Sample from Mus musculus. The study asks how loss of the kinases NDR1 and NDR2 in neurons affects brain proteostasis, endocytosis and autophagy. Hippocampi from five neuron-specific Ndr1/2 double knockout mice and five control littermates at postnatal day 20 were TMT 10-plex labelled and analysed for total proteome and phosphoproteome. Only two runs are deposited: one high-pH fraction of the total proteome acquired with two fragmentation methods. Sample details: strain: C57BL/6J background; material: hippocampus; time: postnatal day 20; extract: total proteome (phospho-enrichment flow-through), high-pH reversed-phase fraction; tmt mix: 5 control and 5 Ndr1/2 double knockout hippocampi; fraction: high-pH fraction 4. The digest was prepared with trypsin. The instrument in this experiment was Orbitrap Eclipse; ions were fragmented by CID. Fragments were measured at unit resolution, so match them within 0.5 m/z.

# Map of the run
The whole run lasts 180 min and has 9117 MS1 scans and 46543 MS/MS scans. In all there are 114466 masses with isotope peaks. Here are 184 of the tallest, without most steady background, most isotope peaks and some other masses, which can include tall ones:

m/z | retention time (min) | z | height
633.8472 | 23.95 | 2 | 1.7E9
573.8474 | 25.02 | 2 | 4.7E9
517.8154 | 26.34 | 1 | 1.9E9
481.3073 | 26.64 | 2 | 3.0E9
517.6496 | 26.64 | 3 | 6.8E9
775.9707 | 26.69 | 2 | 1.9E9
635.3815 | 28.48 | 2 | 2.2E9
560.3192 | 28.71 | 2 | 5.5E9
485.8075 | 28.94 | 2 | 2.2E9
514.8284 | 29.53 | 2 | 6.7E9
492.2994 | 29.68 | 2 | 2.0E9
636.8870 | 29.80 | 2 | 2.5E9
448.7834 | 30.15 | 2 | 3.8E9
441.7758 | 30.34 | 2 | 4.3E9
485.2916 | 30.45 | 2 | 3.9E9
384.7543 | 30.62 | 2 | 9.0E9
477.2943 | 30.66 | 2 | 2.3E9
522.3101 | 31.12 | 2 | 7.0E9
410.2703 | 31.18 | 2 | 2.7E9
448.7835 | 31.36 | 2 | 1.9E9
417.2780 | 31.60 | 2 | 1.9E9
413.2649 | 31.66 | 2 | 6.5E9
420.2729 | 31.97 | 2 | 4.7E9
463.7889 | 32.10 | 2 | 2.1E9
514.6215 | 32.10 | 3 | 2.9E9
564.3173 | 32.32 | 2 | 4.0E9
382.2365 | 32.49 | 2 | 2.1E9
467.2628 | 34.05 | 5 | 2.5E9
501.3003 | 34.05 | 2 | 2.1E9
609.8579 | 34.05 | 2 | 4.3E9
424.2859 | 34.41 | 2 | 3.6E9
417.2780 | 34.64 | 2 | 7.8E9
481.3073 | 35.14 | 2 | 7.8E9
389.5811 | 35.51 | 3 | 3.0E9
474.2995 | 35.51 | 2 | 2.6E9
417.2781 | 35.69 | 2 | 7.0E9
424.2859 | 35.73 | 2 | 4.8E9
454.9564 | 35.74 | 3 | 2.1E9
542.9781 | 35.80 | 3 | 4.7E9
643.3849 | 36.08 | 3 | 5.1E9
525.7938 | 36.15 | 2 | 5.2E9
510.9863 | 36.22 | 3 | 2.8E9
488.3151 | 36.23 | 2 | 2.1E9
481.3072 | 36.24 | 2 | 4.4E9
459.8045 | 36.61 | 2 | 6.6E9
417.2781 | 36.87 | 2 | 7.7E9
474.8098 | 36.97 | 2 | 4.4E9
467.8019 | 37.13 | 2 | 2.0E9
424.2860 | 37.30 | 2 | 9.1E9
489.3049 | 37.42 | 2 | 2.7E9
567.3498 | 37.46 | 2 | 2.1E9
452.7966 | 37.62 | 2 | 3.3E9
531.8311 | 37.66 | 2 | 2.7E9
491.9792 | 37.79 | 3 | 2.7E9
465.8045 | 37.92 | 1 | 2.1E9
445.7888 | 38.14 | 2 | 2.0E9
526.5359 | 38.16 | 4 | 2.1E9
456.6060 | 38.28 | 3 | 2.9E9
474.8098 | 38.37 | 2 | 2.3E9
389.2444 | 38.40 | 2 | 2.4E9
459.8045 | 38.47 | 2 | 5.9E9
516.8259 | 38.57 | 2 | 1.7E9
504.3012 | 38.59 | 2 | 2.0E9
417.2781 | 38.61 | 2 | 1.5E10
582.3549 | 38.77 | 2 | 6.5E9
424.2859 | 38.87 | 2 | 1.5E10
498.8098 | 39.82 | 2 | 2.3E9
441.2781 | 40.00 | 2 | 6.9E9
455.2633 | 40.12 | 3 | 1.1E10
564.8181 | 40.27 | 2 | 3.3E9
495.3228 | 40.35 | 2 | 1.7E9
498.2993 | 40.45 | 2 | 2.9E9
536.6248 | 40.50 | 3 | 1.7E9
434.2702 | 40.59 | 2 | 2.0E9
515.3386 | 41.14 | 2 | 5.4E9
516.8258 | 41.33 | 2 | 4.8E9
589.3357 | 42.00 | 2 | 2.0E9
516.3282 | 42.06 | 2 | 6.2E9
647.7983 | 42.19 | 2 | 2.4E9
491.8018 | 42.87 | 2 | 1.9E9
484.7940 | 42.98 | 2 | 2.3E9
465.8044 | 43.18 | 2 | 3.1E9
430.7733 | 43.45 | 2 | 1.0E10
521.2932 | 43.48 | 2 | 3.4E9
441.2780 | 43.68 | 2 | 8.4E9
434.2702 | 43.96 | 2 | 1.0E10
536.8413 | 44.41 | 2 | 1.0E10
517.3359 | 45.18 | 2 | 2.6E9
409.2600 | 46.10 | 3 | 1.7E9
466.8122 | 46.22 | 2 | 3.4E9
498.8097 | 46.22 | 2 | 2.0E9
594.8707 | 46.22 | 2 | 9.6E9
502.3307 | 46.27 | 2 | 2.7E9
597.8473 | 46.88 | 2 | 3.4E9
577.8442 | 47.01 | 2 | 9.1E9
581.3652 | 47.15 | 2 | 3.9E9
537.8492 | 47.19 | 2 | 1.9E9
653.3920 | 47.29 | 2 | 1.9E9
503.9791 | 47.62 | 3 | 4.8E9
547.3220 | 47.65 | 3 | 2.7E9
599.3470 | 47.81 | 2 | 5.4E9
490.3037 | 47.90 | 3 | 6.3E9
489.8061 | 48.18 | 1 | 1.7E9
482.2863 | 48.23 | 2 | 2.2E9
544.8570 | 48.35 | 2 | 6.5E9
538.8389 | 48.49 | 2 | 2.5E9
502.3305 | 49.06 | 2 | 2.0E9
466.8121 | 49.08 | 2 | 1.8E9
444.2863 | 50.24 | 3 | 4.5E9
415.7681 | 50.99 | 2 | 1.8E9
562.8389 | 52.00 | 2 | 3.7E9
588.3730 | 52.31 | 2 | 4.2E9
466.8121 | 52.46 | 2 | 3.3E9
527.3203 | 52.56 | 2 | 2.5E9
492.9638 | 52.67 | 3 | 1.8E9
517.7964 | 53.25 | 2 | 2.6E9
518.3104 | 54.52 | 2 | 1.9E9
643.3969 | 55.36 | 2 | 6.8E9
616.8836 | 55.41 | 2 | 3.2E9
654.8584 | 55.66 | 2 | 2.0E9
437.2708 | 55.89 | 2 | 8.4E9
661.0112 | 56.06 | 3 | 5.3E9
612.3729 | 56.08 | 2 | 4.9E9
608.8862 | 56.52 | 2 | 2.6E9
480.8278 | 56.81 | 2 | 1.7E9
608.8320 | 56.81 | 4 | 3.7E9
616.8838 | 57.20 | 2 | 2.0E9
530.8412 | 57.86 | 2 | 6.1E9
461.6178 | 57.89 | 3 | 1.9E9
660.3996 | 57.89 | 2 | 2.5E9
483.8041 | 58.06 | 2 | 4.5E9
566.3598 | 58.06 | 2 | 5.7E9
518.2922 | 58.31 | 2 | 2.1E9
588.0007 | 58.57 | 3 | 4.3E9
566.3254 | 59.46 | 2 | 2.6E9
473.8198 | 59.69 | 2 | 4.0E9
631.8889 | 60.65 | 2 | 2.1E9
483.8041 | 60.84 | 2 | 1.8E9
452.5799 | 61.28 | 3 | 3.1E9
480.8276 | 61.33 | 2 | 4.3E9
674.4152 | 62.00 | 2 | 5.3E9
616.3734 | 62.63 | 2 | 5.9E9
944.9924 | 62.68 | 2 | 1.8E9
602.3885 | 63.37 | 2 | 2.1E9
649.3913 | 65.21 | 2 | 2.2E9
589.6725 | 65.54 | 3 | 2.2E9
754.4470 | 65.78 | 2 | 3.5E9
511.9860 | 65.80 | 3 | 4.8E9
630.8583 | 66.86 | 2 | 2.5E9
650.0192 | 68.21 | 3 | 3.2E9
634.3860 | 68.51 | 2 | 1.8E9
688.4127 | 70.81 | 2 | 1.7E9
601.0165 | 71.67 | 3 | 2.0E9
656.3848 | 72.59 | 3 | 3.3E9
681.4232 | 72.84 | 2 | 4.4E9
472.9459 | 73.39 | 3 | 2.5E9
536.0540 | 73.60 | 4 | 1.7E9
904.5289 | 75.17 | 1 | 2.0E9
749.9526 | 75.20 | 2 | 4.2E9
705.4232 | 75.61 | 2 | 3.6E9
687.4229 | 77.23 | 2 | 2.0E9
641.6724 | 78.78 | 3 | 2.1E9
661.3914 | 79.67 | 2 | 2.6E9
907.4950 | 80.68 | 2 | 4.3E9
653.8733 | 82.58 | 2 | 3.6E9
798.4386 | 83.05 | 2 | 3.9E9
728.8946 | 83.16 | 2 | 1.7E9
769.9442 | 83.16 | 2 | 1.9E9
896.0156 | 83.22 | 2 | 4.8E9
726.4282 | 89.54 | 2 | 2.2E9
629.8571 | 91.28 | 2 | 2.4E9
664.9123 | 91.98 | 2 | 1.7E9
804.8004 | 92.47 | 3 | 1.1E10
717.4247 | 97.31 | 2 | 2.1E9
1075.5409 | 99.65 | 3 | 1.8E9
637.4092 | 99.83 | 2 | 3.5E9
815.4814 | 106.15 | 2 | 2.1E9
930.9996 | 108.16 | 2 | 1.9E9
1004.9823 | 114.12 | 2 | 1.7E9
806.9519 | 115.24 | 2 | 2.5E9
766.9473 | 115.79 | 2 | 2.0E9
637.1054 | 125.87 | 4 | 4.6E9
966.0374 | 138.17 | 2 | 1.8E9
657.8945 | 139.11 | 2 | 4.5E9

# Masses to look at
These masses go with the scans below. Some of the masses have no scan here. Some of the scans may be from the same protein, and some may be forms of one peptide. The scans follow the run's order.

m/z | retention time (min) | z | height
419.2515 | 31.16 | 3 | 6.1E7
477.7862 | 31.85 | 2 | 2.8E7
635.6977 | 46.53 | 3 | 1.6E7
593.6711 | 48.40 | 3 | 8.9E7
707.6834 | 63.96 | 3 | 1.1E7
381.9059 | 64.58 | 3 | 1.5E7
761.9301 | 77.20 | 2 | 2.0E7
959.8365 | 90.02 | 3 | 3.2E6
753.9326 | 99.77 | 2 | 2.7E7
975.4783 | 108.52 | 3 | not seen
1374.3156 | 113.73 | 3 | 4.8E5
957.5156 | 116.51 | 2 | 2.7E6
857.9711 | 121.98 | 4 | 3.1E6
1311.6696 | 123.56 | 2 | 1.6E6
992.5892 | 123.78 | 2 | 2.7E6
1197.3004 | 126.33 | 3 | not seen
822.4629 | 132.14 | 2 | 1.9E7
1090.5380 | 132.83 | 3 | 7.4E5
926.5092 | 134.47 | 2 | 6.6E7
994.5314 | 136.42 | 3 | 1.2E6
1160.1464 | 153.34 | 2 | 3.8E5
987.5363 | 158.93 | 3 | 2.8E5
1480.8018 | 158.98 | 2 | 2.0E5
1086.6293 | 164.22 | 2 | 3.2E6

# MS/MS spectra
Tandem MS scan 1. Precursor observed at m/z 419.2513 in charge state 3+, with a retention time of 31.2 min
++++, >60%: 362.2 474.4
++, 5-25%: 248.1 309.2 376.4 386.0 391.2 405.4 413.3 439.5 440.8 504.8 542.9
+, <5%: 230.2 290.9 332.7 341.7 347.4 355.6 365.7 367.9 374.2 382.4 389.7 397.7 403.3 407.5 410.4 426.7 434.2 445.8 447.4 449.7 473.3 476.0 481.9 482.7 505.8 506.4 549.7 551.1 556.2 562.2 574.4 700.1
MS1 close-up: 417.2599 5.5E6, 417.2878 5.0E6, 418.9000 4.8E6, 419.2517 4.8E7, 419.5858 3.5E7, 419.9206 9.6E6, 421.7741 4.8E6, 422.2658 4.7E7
Call: (tmt)-EALAHEK(tmt)
Probability correct: 90%
Other contenders: none
From: C-Maf-inducing protein (Cmip, Q9D486)
Ion assignments: 376.4 [b5^2], 504.8 [y2], 505.8 [y2 isotope], 542.9 [b3]

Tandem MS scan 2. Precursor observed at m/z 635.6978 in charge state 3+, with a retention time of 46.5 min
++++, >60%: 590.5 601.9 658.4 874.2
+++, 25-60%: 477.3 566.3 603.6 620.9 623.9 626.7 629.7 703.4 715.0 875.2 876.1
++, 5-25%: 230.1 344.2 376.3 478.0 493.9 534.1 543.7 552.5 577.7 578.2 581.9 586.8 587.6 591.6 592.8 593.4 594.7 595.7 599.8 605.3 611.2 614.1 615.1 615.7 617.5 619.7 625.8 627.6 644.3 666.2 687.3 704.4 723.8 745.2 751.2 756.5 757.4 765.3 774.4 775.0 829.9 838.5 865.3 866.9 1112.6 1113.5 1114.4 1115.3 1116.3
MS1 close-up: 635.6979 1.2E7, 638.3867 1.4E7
Call: (tmt)-GERDSQTQAILTK(tmt)
Probability correct: 99%
Other contenders: none
From: COP9 signalosome complex subunit 1 (Gps1, Q99LD4)
Ion assignments: 344.2 [b4^2], 376.3 [y1], 477.3 [y2], 566.3 [b8^2 or y8^2], 590.5 [y3], 591.6 [y3 isotope], 592.8 [b9-H2O^2], 601.9 [b9^2], 629.7 [parent-H2O^3], 658.4 [b10^2], 687.3 [b4], 703.4 [y4], 704.4 [y4 isotope], 715.0 [b11^2], 745.2 [y11^2], 757.4 [y5-NH3 or b5-NH3], 765.3 [b12^2], 774.4 [b5 or y5]

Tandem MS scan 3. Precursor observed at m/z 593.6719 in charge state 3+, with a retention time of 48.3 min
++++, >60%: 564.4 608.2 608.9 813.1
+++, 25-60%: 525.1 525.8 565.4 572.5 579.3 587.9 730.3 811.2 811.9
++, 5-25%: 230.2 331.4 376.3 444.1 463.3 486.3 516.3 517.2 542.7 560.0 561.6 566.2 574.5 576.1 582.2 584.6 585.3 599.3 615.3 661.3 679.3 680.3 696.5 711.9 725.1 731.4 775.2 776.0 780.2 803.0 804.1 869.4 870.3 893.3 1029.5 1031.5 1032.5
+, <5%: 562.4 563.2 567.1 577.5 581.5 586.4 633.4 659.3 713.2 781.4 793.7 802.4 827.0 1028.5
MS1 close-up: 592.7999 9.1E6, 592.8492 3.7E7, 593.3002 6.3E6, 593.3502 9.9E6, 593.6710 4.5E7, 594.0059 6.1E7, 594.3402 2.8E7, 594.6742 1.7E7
Call: (tmt)-TGGAVDRLTDTSK(tmt)
Probability correct: 99%
Other contenders: none
From: Tubulin polymerization-promoting protein family member 3 (Tppp3, Q9CRB6)
Ion assignments: 376.3 [y1], 444.1 [b7^2], 463.3 [y2], 516.3 [b4], 525.8 [y7^2], 564.4 [y3], 565.4 [y3 isotope], 587.9 [parent-H2O^3], 608.2 [b10^2], 615.3 [b5], 679.3 [y4], 696.5 [y11^2], 725.1 [y12^2], 730.3 [b6], 731.4 [b6 isotope]

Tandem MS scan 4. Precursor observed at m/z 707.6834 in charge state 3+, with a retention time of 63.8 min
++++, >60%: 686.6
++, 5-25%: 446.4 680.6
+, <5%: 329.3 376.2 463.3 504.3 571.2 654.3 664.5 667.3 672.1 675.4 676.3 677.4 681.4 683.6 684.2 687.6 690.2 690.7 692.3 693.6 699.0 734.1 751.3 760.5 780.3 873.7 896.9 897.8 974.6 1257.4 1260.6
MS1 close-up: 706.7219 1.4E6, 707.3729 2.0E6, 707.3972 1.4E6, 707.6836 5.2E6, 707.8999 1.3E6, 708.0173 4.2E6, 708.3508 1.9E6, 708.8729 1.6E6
Call: (tmt)-M(ox)TNPAIQNDFSYYRR
Probability correct: 90%
Other contenders: none
From: CYFIP-related Rac1 interactor B (Cyrib, Q921M7)
Ion assignments: 446.4 [y6^2], 680.6 [b10-H2O^2]

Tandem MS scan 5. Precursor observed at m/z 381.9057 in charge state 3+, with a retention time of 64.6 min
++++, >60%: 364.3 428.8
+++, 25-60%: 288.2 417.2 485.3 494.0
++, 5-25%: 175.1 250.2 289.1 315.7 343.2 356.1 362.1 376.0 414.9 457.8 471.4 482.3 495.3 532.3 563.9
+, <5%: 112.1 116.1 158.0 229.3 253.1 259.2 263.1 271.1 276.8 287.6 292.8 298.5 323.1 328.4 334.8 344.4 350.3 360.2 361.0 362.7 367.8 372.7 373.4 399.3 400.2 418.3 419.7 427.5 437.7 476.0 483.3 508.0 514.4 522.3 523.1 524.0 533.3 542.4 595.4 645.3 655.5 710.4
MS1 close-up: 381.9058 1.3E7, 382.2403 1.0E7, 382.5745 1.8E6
Call: (tmt)-IRLDELR
Probability correct: 99%
Other contenders: none
From: Syndetin (Vps50, Q8CI71)
Ion assignments: 158.0 [y1-NH3], 175.1 [y1], 250.2 [b2^2], 288.2 [y2], 343.2 [b1], 364.3 [b4^2], 417.2 [y3], 418.3 [y3 isotope], 419.7 [b5-H2O^2], 428.8 [b5^2], 471.4 [a2], 482.3 [b2-NH3], 483.3 [b2-NH3 isotope], 485.3 [b6^2], 532.3 [y4], 533.3 [y4 isotope], 595.4 [b3-NH3], 645.3 [y5]

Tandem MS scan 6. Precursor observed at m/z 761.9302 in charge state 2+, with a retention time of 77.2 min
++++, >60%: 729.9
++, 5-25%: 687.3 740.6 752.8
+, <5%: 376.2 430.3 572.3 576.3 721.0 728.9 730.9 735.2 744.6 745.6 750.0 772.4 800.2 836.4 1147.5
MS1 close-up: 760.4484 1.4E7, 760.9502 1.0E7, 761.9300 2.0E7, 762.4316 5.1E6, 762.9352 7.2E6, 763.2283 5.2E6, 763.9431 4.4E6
Call: (tmt)-AEAADLM(ox)SLK(tmt)
Probability correct: 90%
Other contenders: none
From: Peroxiredoxin-like 2A (Prxl2a, Q9CYH2)
Ion assignments: 376.2 [y1], 572.3 [b4], 576.3 [y3], 687.3 [b5], 752.8 [parent-H2O^2], 772.4 [a6], 836.4 [y5], 1147.5 [b9]

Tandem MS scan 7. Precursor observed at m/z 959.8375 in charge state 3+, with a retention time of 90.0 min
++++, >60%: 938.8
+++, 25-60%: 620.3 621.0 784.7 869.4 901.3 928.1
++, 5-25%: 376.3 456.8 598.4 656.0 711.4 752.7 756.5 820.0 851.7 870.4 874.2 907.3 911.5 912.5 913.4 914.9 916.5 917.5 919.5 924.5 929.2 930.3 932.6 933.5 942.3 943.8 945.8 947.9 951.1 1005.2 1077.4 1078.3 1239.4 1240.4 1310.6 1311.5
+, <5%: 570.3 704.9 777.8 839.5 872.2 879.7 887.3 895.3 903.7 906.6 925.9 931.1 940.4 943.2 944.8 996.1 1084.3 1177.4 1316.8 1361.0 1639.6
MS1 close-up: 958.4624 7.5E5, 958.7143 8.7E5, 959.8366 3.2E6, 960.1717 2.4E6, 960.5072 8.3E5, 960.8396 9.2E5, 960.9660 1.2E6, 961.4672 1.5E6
Call: unassigned

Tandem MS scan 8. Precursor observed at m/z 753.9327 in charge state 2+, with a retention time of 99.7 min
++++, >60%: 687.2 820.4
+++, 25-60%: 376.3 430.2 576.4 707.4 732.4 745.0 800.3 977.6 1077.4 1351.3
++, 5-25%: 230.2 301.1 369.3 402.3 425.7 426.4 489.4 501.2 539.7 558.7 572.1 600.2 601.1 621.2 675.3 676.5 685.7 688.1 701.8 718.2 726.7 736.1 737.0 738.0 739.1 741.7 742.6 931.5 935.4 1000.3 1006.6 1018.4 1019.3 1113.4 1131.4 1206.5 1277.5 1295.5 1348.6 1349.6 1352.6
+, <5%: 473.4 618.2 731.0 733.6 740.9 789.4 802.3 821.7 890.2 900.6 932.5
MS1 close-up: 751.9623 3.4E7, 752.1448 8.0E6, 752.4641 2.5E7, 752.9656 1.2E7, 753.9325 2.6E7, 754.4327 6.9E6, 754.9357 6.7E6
Against scan 6, the neutral mass is about 16.00 Da lighter. Shared peaks include that scan's b4, b5, y1 and y3. Shifted by that mass: scan 6's b9 to 1131.4, y5 to 820.4.
Call: (tmt)-AEAADLMSLK(tmt)
Probability correct: 99%
Other contenders: none
From: Peroxiredoxin-like 2A (Prxl2a, Q9CYH2)
Ion assignments: 301.1 [b1], 376.3 [y1], 430.2 [b2], 489.4 [y2], 501.2 [b3], 572.1 [b4], 576.4 [y3], 687.2 [b5], 688.1 [b5 isotope], 707.4 [y4], 745.0 [parent-H2O^2], 800.3 [b6], 820.4 [y5], 931.5 [b7], 932.5 [b7 isotope], 935.4 [y6], 1000.3 [b8-H2O], 1006.6 [y7], 1018.4 [b8], 1019.3 [b8 isotope], 1077.4 [y8], 1113.4 [b9-H2O], 1131.4 [b9], 1206.5 [y9]

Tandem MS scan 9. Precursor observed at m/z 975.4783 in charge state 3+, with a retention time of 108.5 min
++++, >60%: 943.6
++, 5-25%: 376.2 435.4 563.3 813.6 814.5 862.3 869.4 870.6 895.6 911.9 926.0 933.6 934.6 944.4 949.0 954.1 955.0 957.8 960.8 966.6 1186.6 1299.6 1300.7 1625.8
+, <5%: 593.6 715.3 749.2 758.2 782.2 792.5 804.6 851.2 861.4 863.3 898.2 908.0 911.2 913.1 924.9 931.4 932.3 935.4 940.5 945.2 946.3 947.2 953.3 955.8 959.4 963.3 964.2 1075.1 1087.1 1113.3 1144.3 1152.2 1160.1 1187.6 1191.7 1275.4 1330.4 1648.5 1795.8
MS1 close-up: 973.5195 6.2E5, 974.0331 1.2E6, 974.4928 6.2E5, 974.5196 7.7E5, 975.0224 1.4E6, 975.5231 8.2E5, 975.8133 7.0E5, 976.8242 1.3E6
Call: (tmt)-GYIW(diox)NYGAIPQTWEDPGHSDK(tmt)
Probability correct: 75%
Other contenders: none
From: Inorganic pyrophosphatase (Ppa1, Q9D819), if the peptide is right
Ion assignments: 376.2 [y1], 435.4 [y6^2], 563.3 [b3], 813.6 [b12^2 or y12^2], 869.4 [y6], 870.6 [y6 isotope], 895.6 [b5], 1186.6 [b8], 1187.6 [b8 isotope], 1299.6 [y9 or b9]

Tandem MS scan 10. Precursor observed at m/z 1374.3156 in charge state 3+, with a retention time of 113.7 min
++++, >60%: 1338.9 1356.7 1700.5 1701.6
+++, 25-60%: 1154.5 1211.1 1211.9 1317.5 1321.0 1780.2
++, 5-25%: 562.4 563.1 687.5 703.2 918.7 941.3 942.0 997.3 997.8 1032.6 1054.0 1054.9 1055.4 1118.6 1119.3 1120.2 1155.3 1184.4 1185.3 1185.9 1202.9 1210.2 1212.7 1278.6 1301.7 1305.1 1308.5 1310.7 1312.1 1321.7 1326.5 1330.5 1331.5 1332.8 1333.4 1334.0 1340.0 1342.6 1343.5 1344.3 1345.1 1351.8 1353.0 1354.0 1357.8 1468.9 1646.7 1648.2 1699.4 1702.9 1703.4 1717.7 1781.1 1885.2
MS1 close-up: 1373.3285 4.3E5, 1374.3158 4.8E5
Call: (tmt)-ITNEPTGGSGATGN(deam)C(cam)PHLLEAIPC(cam)EEPSC(cam)YDWK(tmt) as its M+1 isotope
Probability correct: 45%
Other contenders: (tmt)-ITNEPTGGSGATGNC(cam)PHLLEAIPC(cam)EEPSC(cam)YDWK(tmt) as its M+2 isotope 35%
A deamidated peptide is hard to tell from a heavier isotope of the unmodified one.
From: Thrombospondin type-1 domain-containing protein 7A (Thsd7a, Q69ZU6), if the peptide is right
Ion assignments, taking the likeliest candidate: 562.4 [y2], 941.3 [b17^2], 997.8 [b18^2], 1119.3 [b20^2], 1154.5 [b21^2], 1184.4 [y7], 1185.3 [y7 isotope], 1211.1 [b22^2], 1317.5 [y19^2], 1330.5 [b24-H2O^2], 1468.9 [b26^2], 1699.4 [y11], 1717.7 [y29^2], 1780.2 [b31^2]

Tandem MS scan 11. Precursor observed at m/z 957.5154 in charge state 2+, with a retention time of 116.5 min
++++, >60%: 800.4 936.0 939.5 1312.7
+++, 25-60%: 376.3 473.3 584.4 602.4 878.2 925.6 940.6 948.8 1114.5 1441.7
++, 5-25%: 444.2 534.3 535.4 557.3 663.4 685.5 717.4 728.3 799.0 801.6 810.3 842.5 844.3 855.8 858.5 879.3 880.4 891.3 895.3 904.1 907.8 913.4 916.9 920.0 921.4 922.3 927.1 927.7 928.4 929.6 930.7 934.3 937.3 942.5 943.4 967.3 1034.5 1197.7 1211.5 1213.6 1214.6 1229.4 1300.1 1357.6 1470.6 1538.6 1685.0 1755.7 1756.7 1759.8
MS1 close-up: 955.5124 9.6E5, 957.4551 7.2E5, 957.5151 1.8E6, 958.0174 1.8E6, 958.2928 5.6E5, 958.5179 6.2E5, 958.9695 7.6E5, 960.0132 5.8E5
Call: (tmt)-TLLQDFSYDEPK(tmt)
Probability correct: 99%
Other contenders: none
From: Arf-GAP with coiled-coil, ANK repeat and PH domain-containing protein (Acap3, Q6NXL5)
Ion assignments: 376.3 [y1], 444.2 [b2], 473.3 [y2], 557.3 [b3], 584.4 [y3-H2O], 602.4 [y3], 685.5 [b4], 717.4 [y4], 800.4 [b5], 880.4 [y5], 929.6 [b6-H2O], 930.7 [b6-H2O isotope], 948.8 [parent-H2O^2], 1034.5 [b7], 1114.5 [y7], 1197.7 [b8], 1211.5 [y8-H2O], 1312.7 [b9], 1357.6 [y9], 1441.7 [b10]

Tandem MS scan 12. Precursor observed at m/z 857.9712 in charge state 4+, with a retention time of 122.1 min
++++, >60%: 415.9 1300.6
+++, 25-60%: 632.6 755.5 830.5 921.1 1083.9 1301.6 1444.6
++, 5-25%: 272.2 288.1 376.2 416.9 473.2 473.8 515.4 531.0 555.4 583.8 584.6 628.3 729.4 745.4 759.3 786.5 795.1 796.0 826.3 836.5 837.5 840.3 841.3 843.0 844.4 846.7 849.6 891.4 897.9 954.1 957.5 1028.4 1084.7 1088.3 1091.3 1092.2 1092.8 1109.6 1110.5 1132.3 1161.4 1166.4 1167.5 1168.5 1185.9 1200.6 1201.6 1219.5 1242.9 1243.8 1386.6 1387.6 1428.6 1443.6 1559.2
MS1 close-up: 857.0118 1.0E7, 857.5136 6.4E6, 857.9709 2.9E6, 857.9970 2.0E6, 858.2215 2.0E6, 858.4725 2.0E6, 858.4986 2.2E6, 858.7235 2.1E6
Call: (tmt)-ERIPEALAGPPNDFGLFLSDDDPK(tmt)K(tmt)
Probability correct: 99%
Other contenders: none
From: Talin-1 (Tln1, P26039)
Ion assignments: 376.2 [y1], 415.9 [y3^2], 531.0 [y5^2], 555.4 [b8^2], 583.8 [b9^2], 628.3 [b3], 632.6 [b10^2], 755.5 [y16^3], 786.5 [b13-H2O^2], 830.5 [y3], 897.9 [b15^2], 954.1 [b16^2], 1083.9 [b18^2 or y15^2], 1109.6 [b8], 1110.5 [b8 isotope], 1132.3 [y16^2], 1166.4 [b9], 1167.5 [b9 isotope], 1242.9 [b21^2], 1300.6 [b22^2]

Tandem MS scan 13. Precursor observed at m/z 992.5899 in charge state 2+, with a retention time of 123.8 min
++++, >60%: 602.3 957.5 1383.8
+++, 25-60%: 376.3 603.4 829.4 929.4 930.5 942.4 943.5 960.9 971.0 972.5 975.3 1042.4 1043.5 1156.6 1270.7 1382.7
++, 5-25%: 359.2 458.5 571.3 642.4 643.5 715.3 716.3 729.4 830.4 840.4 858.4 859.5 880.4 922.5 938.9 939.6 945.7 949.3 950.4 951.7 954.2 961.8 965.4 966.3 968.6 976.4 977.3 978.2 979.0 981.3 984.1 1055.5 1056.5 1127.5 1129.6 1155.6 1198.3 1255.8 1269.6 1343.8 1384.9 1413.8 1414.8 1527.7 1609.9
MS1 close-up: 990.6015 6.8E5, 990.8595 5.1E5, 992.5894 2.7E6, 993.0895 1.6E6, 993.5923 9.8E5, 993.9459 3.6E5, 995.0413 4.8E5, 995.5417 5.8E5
Call: (tmt)-EVLASEAILNIPEK(tmt)
Probability correct: 99%
Other contenders: none
From: CWF19-like protein 1 (Cwf19l1, Q8CI33)
Ion assignments: 359.2 [b1], 376.3 [y1], 571.3 [b3], 602.3 [y3], 603.4 [y3 isotope], 642.4 [b4], 643.5 [b4 isotope], 715.3 [y4], 716.3 [y4 isotope], 729.4 [b5], 829.4 [y5], 840.4 [b6-H2O], 858.4 [b6], 859.5 [b6 isotope], 929.4 [b7], 930.5 [b7 isotope], 942.4 [y6], 1042.4 [b8], 1055.5 [y7], 1155.6 [b9], 1255.8 [y9], 1269.6 [b10], 1382.7 [b11], 1413.8 [y11]

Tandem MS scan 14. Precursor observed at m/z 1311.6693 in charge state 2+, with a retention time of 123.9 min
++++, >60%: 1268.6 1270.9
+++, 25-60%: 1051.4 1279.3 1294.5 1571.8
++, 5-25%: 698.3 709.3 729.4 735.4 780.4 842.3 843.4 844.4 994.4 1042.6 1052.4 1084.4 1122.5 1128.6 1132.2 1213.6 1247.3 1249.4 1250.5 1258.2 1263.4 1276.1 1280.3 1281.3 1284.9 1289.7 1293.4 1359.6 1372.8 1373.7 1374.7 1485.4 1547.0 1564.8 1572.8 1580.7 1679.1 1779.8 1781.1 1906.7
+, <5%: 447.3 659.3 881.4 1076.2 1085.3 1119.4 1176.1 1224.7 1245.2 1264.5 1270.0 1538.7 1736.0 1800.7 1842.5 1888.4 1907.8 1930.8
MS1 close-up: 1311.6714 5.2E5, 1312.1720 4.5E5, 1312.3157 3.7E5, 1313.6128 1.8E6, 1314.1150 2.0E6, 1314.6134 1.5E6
Call: (tmt)-SISFASGGDPDTTDYVAYVAK(tmt)
Probability correct: 90%
Other contenders: none
From: SHC-transforming protein 3 (Shc3, Q61120) (or a close relative)
Ion assignments: 447.3 [y2], 709.3 [y4], 735.4 [b5], 780.4 [y5], 1042.6 [y7], 1051.4 [b9], 1052.4 [b9 isotope], 1263.4 [b11], 1264.5 [b11 isotope], 1359.6 [y10], 1571.8 [y12], 1572.8 [y12 isotope], 1580.7 [b14], 1800.7 [y15]

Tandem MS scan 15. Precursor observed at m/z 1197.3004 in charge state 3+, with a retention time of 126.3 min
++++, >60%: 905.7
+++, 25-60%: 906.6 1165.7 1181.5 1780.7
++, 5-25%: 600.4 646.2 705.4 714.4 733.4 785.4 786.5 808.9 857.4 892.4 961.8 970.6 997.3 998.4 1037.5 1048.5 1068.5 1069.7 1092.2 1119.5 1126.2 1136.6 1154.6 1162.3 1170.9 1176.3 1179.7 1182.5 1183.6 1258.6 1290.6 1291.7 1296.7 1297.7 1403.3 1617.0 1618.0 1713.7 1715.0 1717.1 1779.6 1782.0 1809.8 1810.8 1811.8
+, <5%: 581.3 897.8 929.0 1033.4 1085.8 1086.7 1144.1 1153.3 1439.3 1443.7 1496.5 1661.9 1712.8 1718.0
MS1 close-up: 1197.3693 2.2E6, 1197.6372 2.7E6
Call: no reliable match

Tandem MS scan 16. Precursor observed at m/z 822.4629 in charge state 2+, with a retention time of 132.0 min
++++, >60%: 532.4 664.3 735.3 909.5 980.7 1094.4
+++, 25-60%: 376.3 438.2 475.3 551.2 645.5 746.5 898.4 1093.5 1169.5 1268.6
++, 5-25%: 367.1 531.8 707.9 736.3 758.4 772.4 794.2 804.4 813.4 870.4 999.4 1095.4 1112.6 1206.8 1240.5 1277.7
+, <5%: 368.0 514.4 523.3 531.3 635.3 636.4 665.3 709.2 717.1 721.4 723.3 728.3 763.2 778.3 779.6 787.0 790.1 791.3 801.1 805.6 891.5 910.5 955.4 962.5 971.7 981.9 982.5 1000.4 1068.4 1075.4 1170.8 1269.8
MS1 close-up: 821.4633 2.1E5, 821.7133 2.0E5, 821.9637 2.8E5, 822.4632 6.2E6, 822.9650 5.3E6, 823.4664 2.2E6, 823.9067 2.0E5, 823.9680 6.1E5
Call: none found

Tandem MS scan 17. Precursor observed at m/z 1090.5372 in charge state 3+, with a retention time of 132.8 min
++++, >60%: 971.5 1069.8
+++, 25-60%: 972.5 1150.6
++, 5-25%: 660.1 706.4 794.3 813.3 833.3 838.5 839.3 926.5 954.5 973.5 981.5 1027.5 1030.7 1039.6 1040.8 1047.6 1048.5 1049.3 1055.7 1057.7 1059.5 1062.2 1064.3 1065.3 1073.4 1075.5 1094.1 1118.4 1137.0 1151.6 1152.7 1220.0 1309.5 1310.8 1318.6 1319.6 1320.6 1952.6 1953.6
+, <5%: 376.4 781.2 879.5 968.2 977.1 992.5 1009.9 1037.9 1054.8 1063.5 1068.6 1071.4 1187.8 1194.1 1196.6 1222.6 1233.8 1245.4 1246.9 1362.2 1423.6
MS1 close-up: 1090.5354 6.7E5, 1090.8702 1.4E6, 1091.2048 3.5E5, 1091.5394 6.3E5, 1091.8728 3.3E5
Call: (tmt)-TNLC(cam)DM(ox)ITDLGDDELPHIPSGIINQSR
Probability correct: 90%
Other contenders: none
From: Striatin-3 (Strn3, Q9ERG2)
Ion assignments: 660.1 [y12^2], 781.2 [y14^2], 813.3 [y22^3], 833.3 [b5], 838.5 [y15^2], 954.5 [y9-NH3], 971.5 [y9], 972.5 [y9 isotope], 1075.5 [b7-H2O], 1137.0 [y21-NH3^2 or y21-H2O^2], 1309.5 [b9], 1318.6 [y12]

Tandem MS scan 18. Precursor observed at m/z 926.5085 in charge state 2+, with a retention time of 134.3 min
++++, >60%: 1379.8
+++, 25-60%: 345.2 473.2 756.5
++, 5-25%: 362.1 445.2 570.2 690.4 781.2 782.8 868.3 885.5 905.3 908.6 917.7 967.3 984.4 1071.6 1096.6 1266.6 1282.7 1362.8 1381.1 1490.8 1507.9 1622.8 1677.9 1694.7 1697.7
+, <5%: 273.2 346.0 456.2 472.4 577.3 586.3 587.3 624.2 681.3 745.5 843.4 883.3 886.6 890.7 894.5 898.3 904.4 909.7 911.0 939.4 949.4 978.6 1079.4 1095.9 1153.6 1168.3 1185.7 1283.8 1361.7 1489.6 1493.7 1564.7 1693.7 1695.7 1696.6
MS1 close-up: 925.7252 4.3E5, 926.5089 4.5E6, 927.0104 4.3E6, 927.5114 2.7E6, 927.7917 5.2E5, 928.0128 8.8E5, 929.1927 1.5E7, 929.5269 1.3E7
Call: (tmt)-DQPPNSVEGLLNALR
Probability correct: 99%
Other contenders: none
From: CYFIP-related Rac1 interactor B (Cyrib, Q921M7)
Ion assignments: 345.2 [b1], 445.2 [a2], 473.2 [y4 or b2], 570.2 [b3], 586.3 [y5], 690.4 [y13^2], 756.5 [y7], 868.3 [b6], 885.5 [y8], 886.6 [y8 isotope], 917.7 [parent-H2O^2], 949.4 [b7-H2O], 967.3 [b7], 984.4 [y9], 1071.6 [y10], 1079.4 [b8-NH3], 1096.6 [b8], 1153.6 [b9], 1185.7 [y11], 1266.6 [b10], 1282.7 [y12], 1283.8 [y12 isotope], 1379.8 [y13], 1490.8 [y14-NH3], 1493.7 [b12], 1507.9 [y14], 1564.7 [b13], 1677.9 [b14]

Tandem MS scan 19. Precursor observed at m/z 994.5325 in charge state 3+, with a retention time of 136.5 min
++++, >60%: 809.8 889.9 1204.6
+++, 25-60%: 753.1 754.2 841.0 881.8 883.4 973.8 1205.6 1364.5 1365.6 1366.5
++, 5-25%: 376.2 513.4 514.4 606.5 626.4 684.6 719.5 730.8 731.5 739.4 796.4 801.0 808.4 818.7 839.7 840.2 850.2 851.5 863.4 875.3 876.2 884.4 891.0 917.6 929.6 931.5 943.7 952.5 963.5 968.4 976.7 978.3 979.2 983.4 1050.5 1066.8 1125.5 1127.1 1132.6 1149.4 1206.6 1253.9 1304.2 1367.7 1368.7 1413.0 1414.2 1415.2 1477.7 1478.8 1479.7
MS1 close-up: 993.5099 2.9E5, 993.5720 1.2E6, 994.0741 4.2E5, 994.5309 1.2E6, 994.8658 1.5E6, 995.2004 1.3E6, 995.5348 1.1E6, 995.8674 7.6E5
Call: (tmt)-AVIIQELENQHLC(cam)PEQMLETK(tmt)
Probability correct: 99%
Other contenders: none
From: Thrombospondin type-1 domain-containing protein 7A (Thsd7a, Q69ZU6)
Ion assignments: 376.2 [y1], 513.4 [b3], 606.5 [y3], 626.4 [b4], 684.6 [b10^2], 719.5 [y4], 739.4 [y10^2], 753.1 [b11^2], 809.8 [b12^2], 850.2 [y5], 883.4 [b6], 884.4 [b6 isotope], 889.9 [b13^2], 978.3 [y6], 1066.8 [b16^2], 1125.5 [b8], 1204.6 [y8], 1205.6 [y8 isotope], 1364.5 [y9], 1477.7 [y10], 1478.8 [y10 isotope]

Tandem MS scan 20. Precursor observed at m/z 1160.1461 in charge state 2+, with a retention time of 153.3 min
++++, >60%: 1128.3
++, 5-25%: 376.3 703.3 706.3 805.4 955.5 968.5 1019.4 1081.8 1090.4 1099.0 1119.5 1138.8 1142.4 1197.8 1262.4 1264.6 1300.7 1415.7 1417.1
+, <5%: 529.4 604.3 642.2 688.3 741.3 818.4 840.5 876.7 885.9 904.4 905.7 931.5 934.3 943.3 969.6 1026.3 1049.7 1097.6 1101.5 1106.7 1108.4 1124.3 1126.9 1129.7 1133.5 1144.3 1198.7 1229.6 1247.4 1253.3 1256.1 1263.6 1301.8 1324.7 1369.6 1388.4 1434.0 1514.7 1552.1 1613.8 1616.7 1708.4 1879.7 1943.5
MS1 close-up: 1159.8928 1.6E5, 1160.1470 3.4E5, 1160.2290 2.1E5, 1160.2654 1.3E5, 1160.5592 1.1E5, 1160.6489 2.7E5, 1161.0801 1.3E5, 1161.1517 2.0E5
Call: (tmt)-M(ox)SEIVVDAAGGIIDVIDK(tmt)
Probability correct: 99%
Other contenders: none
From: Dipeptidyl peptidase 8 (Dpp8, Q80YA7)
Ion assignments: 376.3 [y1], 604.3 [y3], 688.3 [b4-H2O], 703.3 [y4], 706.3 [b4], 805.4 [b5], 818.4 [y5], 904.4 [b6], 931.5 [y6], 1019.4 [b7], 1090.4 [b8], 1101.5 [y8], 1133.5 [a9], 1229.6 [y10], 1300.7 [y11], 1301.8 [y11 isotope], 1415.7 [y12], 1514.7 [y13], 1613.8 [y14], 1616.7 [b14]

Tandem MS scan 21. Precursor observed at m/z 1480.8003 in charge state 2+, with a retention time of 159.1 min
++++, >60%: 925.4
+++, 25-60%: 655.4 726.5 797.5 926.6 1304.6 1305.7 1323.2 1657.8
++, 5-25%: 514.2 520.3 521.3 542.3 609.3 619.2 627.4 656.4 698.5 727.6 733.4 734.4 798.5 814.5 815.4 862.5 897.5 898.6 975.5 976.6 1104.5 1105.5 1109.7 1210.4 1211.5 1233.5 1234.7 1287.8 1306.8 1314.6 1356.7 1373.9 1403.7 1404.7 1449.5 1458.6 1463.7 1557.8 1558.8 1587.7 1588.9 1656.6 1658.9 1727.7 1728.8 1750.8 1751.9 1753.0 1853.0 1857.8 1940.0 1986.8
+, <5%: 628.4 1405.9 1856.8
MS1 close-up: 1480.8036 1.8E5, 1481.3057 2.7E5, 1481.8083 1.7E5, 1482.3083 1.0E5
Call: (tmt)-SPQLAAQPSTYLAVAEELENVSGK(tmt)
Probability correct: 99%
Other contenders: none
From: Retinol dehydrogenase 13 (Rdh13, Q8CEE7)
Ion assignments: 514.2 [a3], 520.3 [y3], 521.3 [y3 isotope], 542.3 [b3], 619.2 [y4], 627.4 [a4], 655.4 [b4], 656.4 [b4 isotope], 698.5 [a5], 726.5 [b5], 727.6 [b5 isotope], 733.4 [y5], 734.4 [y5 isotope], 797.5 [b6], 798.5 [b6 isotope], 862.5 [y6], 897.5 [a7], 925.4 [b7], 926.6 [b7 isotope], 975.5 [y7], 976.6 [y7 isotope], 1104.5 [y8], 1105.5 [y8 isotope], 1109.7 [b9], 1210.4 [y21^2], 1233.5 [y9], 1234.7 [y9 isotope], 1304.6 [y10], 1305.7 [y10 isotope], 1356.7 [b11-NH3], 1403.7 [y11], 1404.7 [y11 isotope], 1557.8 [b13], 1587.7 [y13], 1750.8 [y14]

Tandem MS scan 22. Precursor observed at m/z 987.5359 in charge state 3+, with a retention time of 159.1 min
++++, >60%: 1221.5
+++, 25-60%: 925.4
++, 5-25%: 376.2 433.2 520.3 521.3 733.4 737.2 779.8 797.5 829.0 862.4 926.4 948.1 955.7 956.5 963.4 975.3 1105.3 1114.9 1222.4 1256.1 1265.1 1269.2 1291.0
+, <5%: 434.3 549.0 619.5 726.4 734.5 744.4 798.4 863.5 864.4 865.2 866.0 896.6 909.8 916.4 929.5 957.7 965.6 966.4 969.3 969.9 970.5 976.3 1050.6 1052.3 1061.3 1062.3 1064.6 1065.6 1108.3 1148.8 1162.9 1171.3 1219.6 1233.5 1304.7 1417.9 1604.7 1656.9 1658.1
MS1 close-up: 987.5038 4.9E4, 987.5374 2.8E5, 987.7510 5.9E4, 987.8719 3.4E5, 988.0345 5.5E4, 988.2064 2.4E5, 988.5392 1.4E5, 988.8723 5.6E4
Same neutral mass as scan 21, at another charge and at about the same time. The peaks in common include scan 21's b6, b7, y3, y4, y5, y6, y9 and y10.
Call: (tmt)-SPQLAAQPSTYLAVAEELENVSGK(tmt)
Probability correct: 99%
Other contenders: none
From: Retinol dehydrogenase 13 (Rdh13, Q8CEE7)
Ion assignments: 376.2 [y1], 433.2 [y2], 434.3 [y2 isotope], 520.3 [y3], 521.3 [y3 isotope], 619.5 [y4], 726.4 [b5], 733.4 [y5], 734.5 [y5 isotope], 779.8 [b13^2], 797.5 [b6], 798.4 [b6 isotope], 829.0 [b14^2], 862.4 [y6], 863.5 [y6 isotope], 925.4 [b7], 969.9 [y16^2], 1221.5 [b21^2], 1233.5 [y9], 1265.1 [b22^2 or y22-H2O^2], 1304.7 [y10], 1656.9 [b14], 1658.1 [b14 isotope]

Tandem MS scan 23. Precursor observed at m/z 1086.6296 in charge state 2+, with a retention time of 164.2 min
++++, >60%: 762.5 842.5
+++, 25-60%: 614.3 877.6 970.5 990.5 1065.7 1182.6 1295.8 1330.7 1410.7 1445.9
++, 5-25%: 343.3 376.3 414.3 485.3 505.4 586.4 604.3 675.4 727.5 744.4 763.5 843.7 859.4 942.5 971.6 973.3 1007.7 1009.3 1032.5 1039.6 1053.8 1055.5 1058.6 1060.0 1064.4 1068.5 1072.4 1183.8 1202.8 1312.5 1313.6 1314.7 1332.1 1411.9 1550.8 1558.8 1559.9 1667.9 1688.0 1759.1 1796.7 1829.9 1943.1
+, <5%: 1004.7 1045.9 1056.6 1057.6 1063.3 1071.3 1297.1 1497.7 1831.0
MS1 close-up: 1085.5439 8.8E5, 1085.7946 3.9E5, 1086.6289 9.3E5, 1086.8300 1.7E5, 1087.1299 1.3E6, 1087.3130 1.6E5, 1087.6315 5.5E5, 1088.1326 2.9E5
Call: (tmt)-LAAELDQLVIDSAVEK(tmt)
Probability correct: 99%
Other contenders: none
From: Arf-GAP with coiled-coil, ANK repeat and PH domain-containing protein (Acap3, Q6NXL5)
Ion assignments: 343.3 [b1], 376.3 [y1], 414.3 [b2], 485.3 [b3], 505.4 [y2], 604.3 [y3], 614.3 [b4], 675.4 [y4], 727.5 [b5], 744.4 [y5-H2O], 762.5 [y5], 763.5 [y5 isotope], 842.5 [b6], 859.4 [y6-H2O], 877.6 [y6], 942.5 [a7], 970.5 [b7], 971.6 [b7 isotope], 990.5 [y7], 1065.7 [b8-H2O], 1182.6 [b9], 1183.8 [b9 isotope], 1202.8 [y9], 1295.8 [b10], 1330.7 [y10], 1410.7 [b11], 1411.9 [b11 isotope], 1445.9 [y11], 1497.7 [b12], 1550.8 [b13-H2O], 1558.8 [y12], 1559.9 [y12 isotope], 1667.9 [b14], 1688.0 [y13], 1759.1 [y14], 1829.9 [y15], 1831.0 [y15 isotope]

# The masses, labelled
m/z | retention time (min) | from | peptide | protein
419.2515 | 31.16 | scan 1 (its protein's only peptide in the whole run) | (tmt)-EALAHEK(tmt) | Cmip (rests on one peptide)
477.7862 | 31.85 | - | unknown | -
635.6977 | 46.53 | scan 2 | (tmt)-GERDSQTQAILTK(tmt) | Gps1
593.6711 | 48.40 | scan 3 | (tmt)-TGGAVDRLTDTSK(tmt) | Tppp3
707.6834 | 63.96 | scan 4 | (tmt)-M(ox)TNPAIQNDFSYYRR | Cyrib
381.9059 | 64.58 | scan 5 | (tmt)-IRLDELR | Vps50
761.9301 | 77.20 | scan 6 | (tmt)-AEAADLM(ox)SLK(tmt) | Prxl2a
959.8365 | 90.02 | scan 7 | unknown | -
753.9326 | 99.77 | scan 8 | (tmt)-AEAADLMSLK(tmt) | Prxl2a
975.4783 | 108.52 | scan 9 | (tmt)-GYIW(diox)NYGAIPQTWEDPGHSDK(tmt) (uncertain) | Ppa1, if the peptide is right
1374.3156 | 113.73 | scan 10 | (tmt)-ITNEPTGGSGATGN(deam)C(cam)PHLLEAIPC(cam)EEPSC(cam)YDWK(tmt) as its M+1 isotope (only a guess) | Thsd7a, if the peptide is right
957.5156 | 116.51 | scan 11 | (tmt)-TLLQDFSYDEPK(tmt) | Acap3
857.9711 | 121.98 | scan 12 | (tmt)-ERIPEALAGPPNDFGLFLSDDDPK(tmt)K(tmt) | Tln1
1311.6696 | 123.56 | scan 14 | (tmt)-SISFASGGDPDTTDYVAYVAK(tmt) | Shc3 (or a close relative)
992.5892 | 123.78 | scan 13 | (tmt)-EVLASEAILNIPEK(tmt) | Cwf19l1
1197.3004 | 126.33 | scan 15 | unknown | -
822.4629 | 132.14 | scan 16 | unknown | -
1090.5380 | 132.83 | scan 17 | (tmt)-TNLC(cam)DM(ox)ITDLGDDELPHIPSGIINQSR | Strn3
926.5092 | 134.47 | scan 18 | (tmt)-DQPPNSVEGLLNALR | Cyrib
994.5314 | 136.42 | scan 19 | (tmt)-AVIIQELENQHLC(cam)PEQMLETK(tmt) | Thsd7a
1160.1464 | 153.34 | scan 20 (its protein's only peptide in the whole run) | (tmt)-M(ox)SEIVVDAAGGIIDVIDK(tmt) | Dpp8 (rests on one peptide)
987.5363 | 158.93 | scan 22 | (tmt)-SPQLAAQPSTYLAVAEELENVSGK(tmt) | Rdh13
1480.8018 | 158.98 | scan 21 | (tmt)-SPQLAAQPSTYLAVAEELENVSGK(tmt) | Rdh13
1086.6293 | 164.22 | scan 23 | (tmt)-LAAELDQLVIDSAVEK(tmt) | Acap3

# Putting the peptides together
- Scans 4 and 18: 2 peptides of CYFIP-related Rac1 interactor B (Cyrib, Q921M7). These scans cover residues 147-161 and 290-304 of its 324 residues.
- Scans 11 and 23: 2 peptides of Arf-GAP with coiled-coil, ANK repeat and PH domain-containing protein (Acap3, Q6NXL5). These scans cover residues 218-233 and 247-258 of its 833 residues.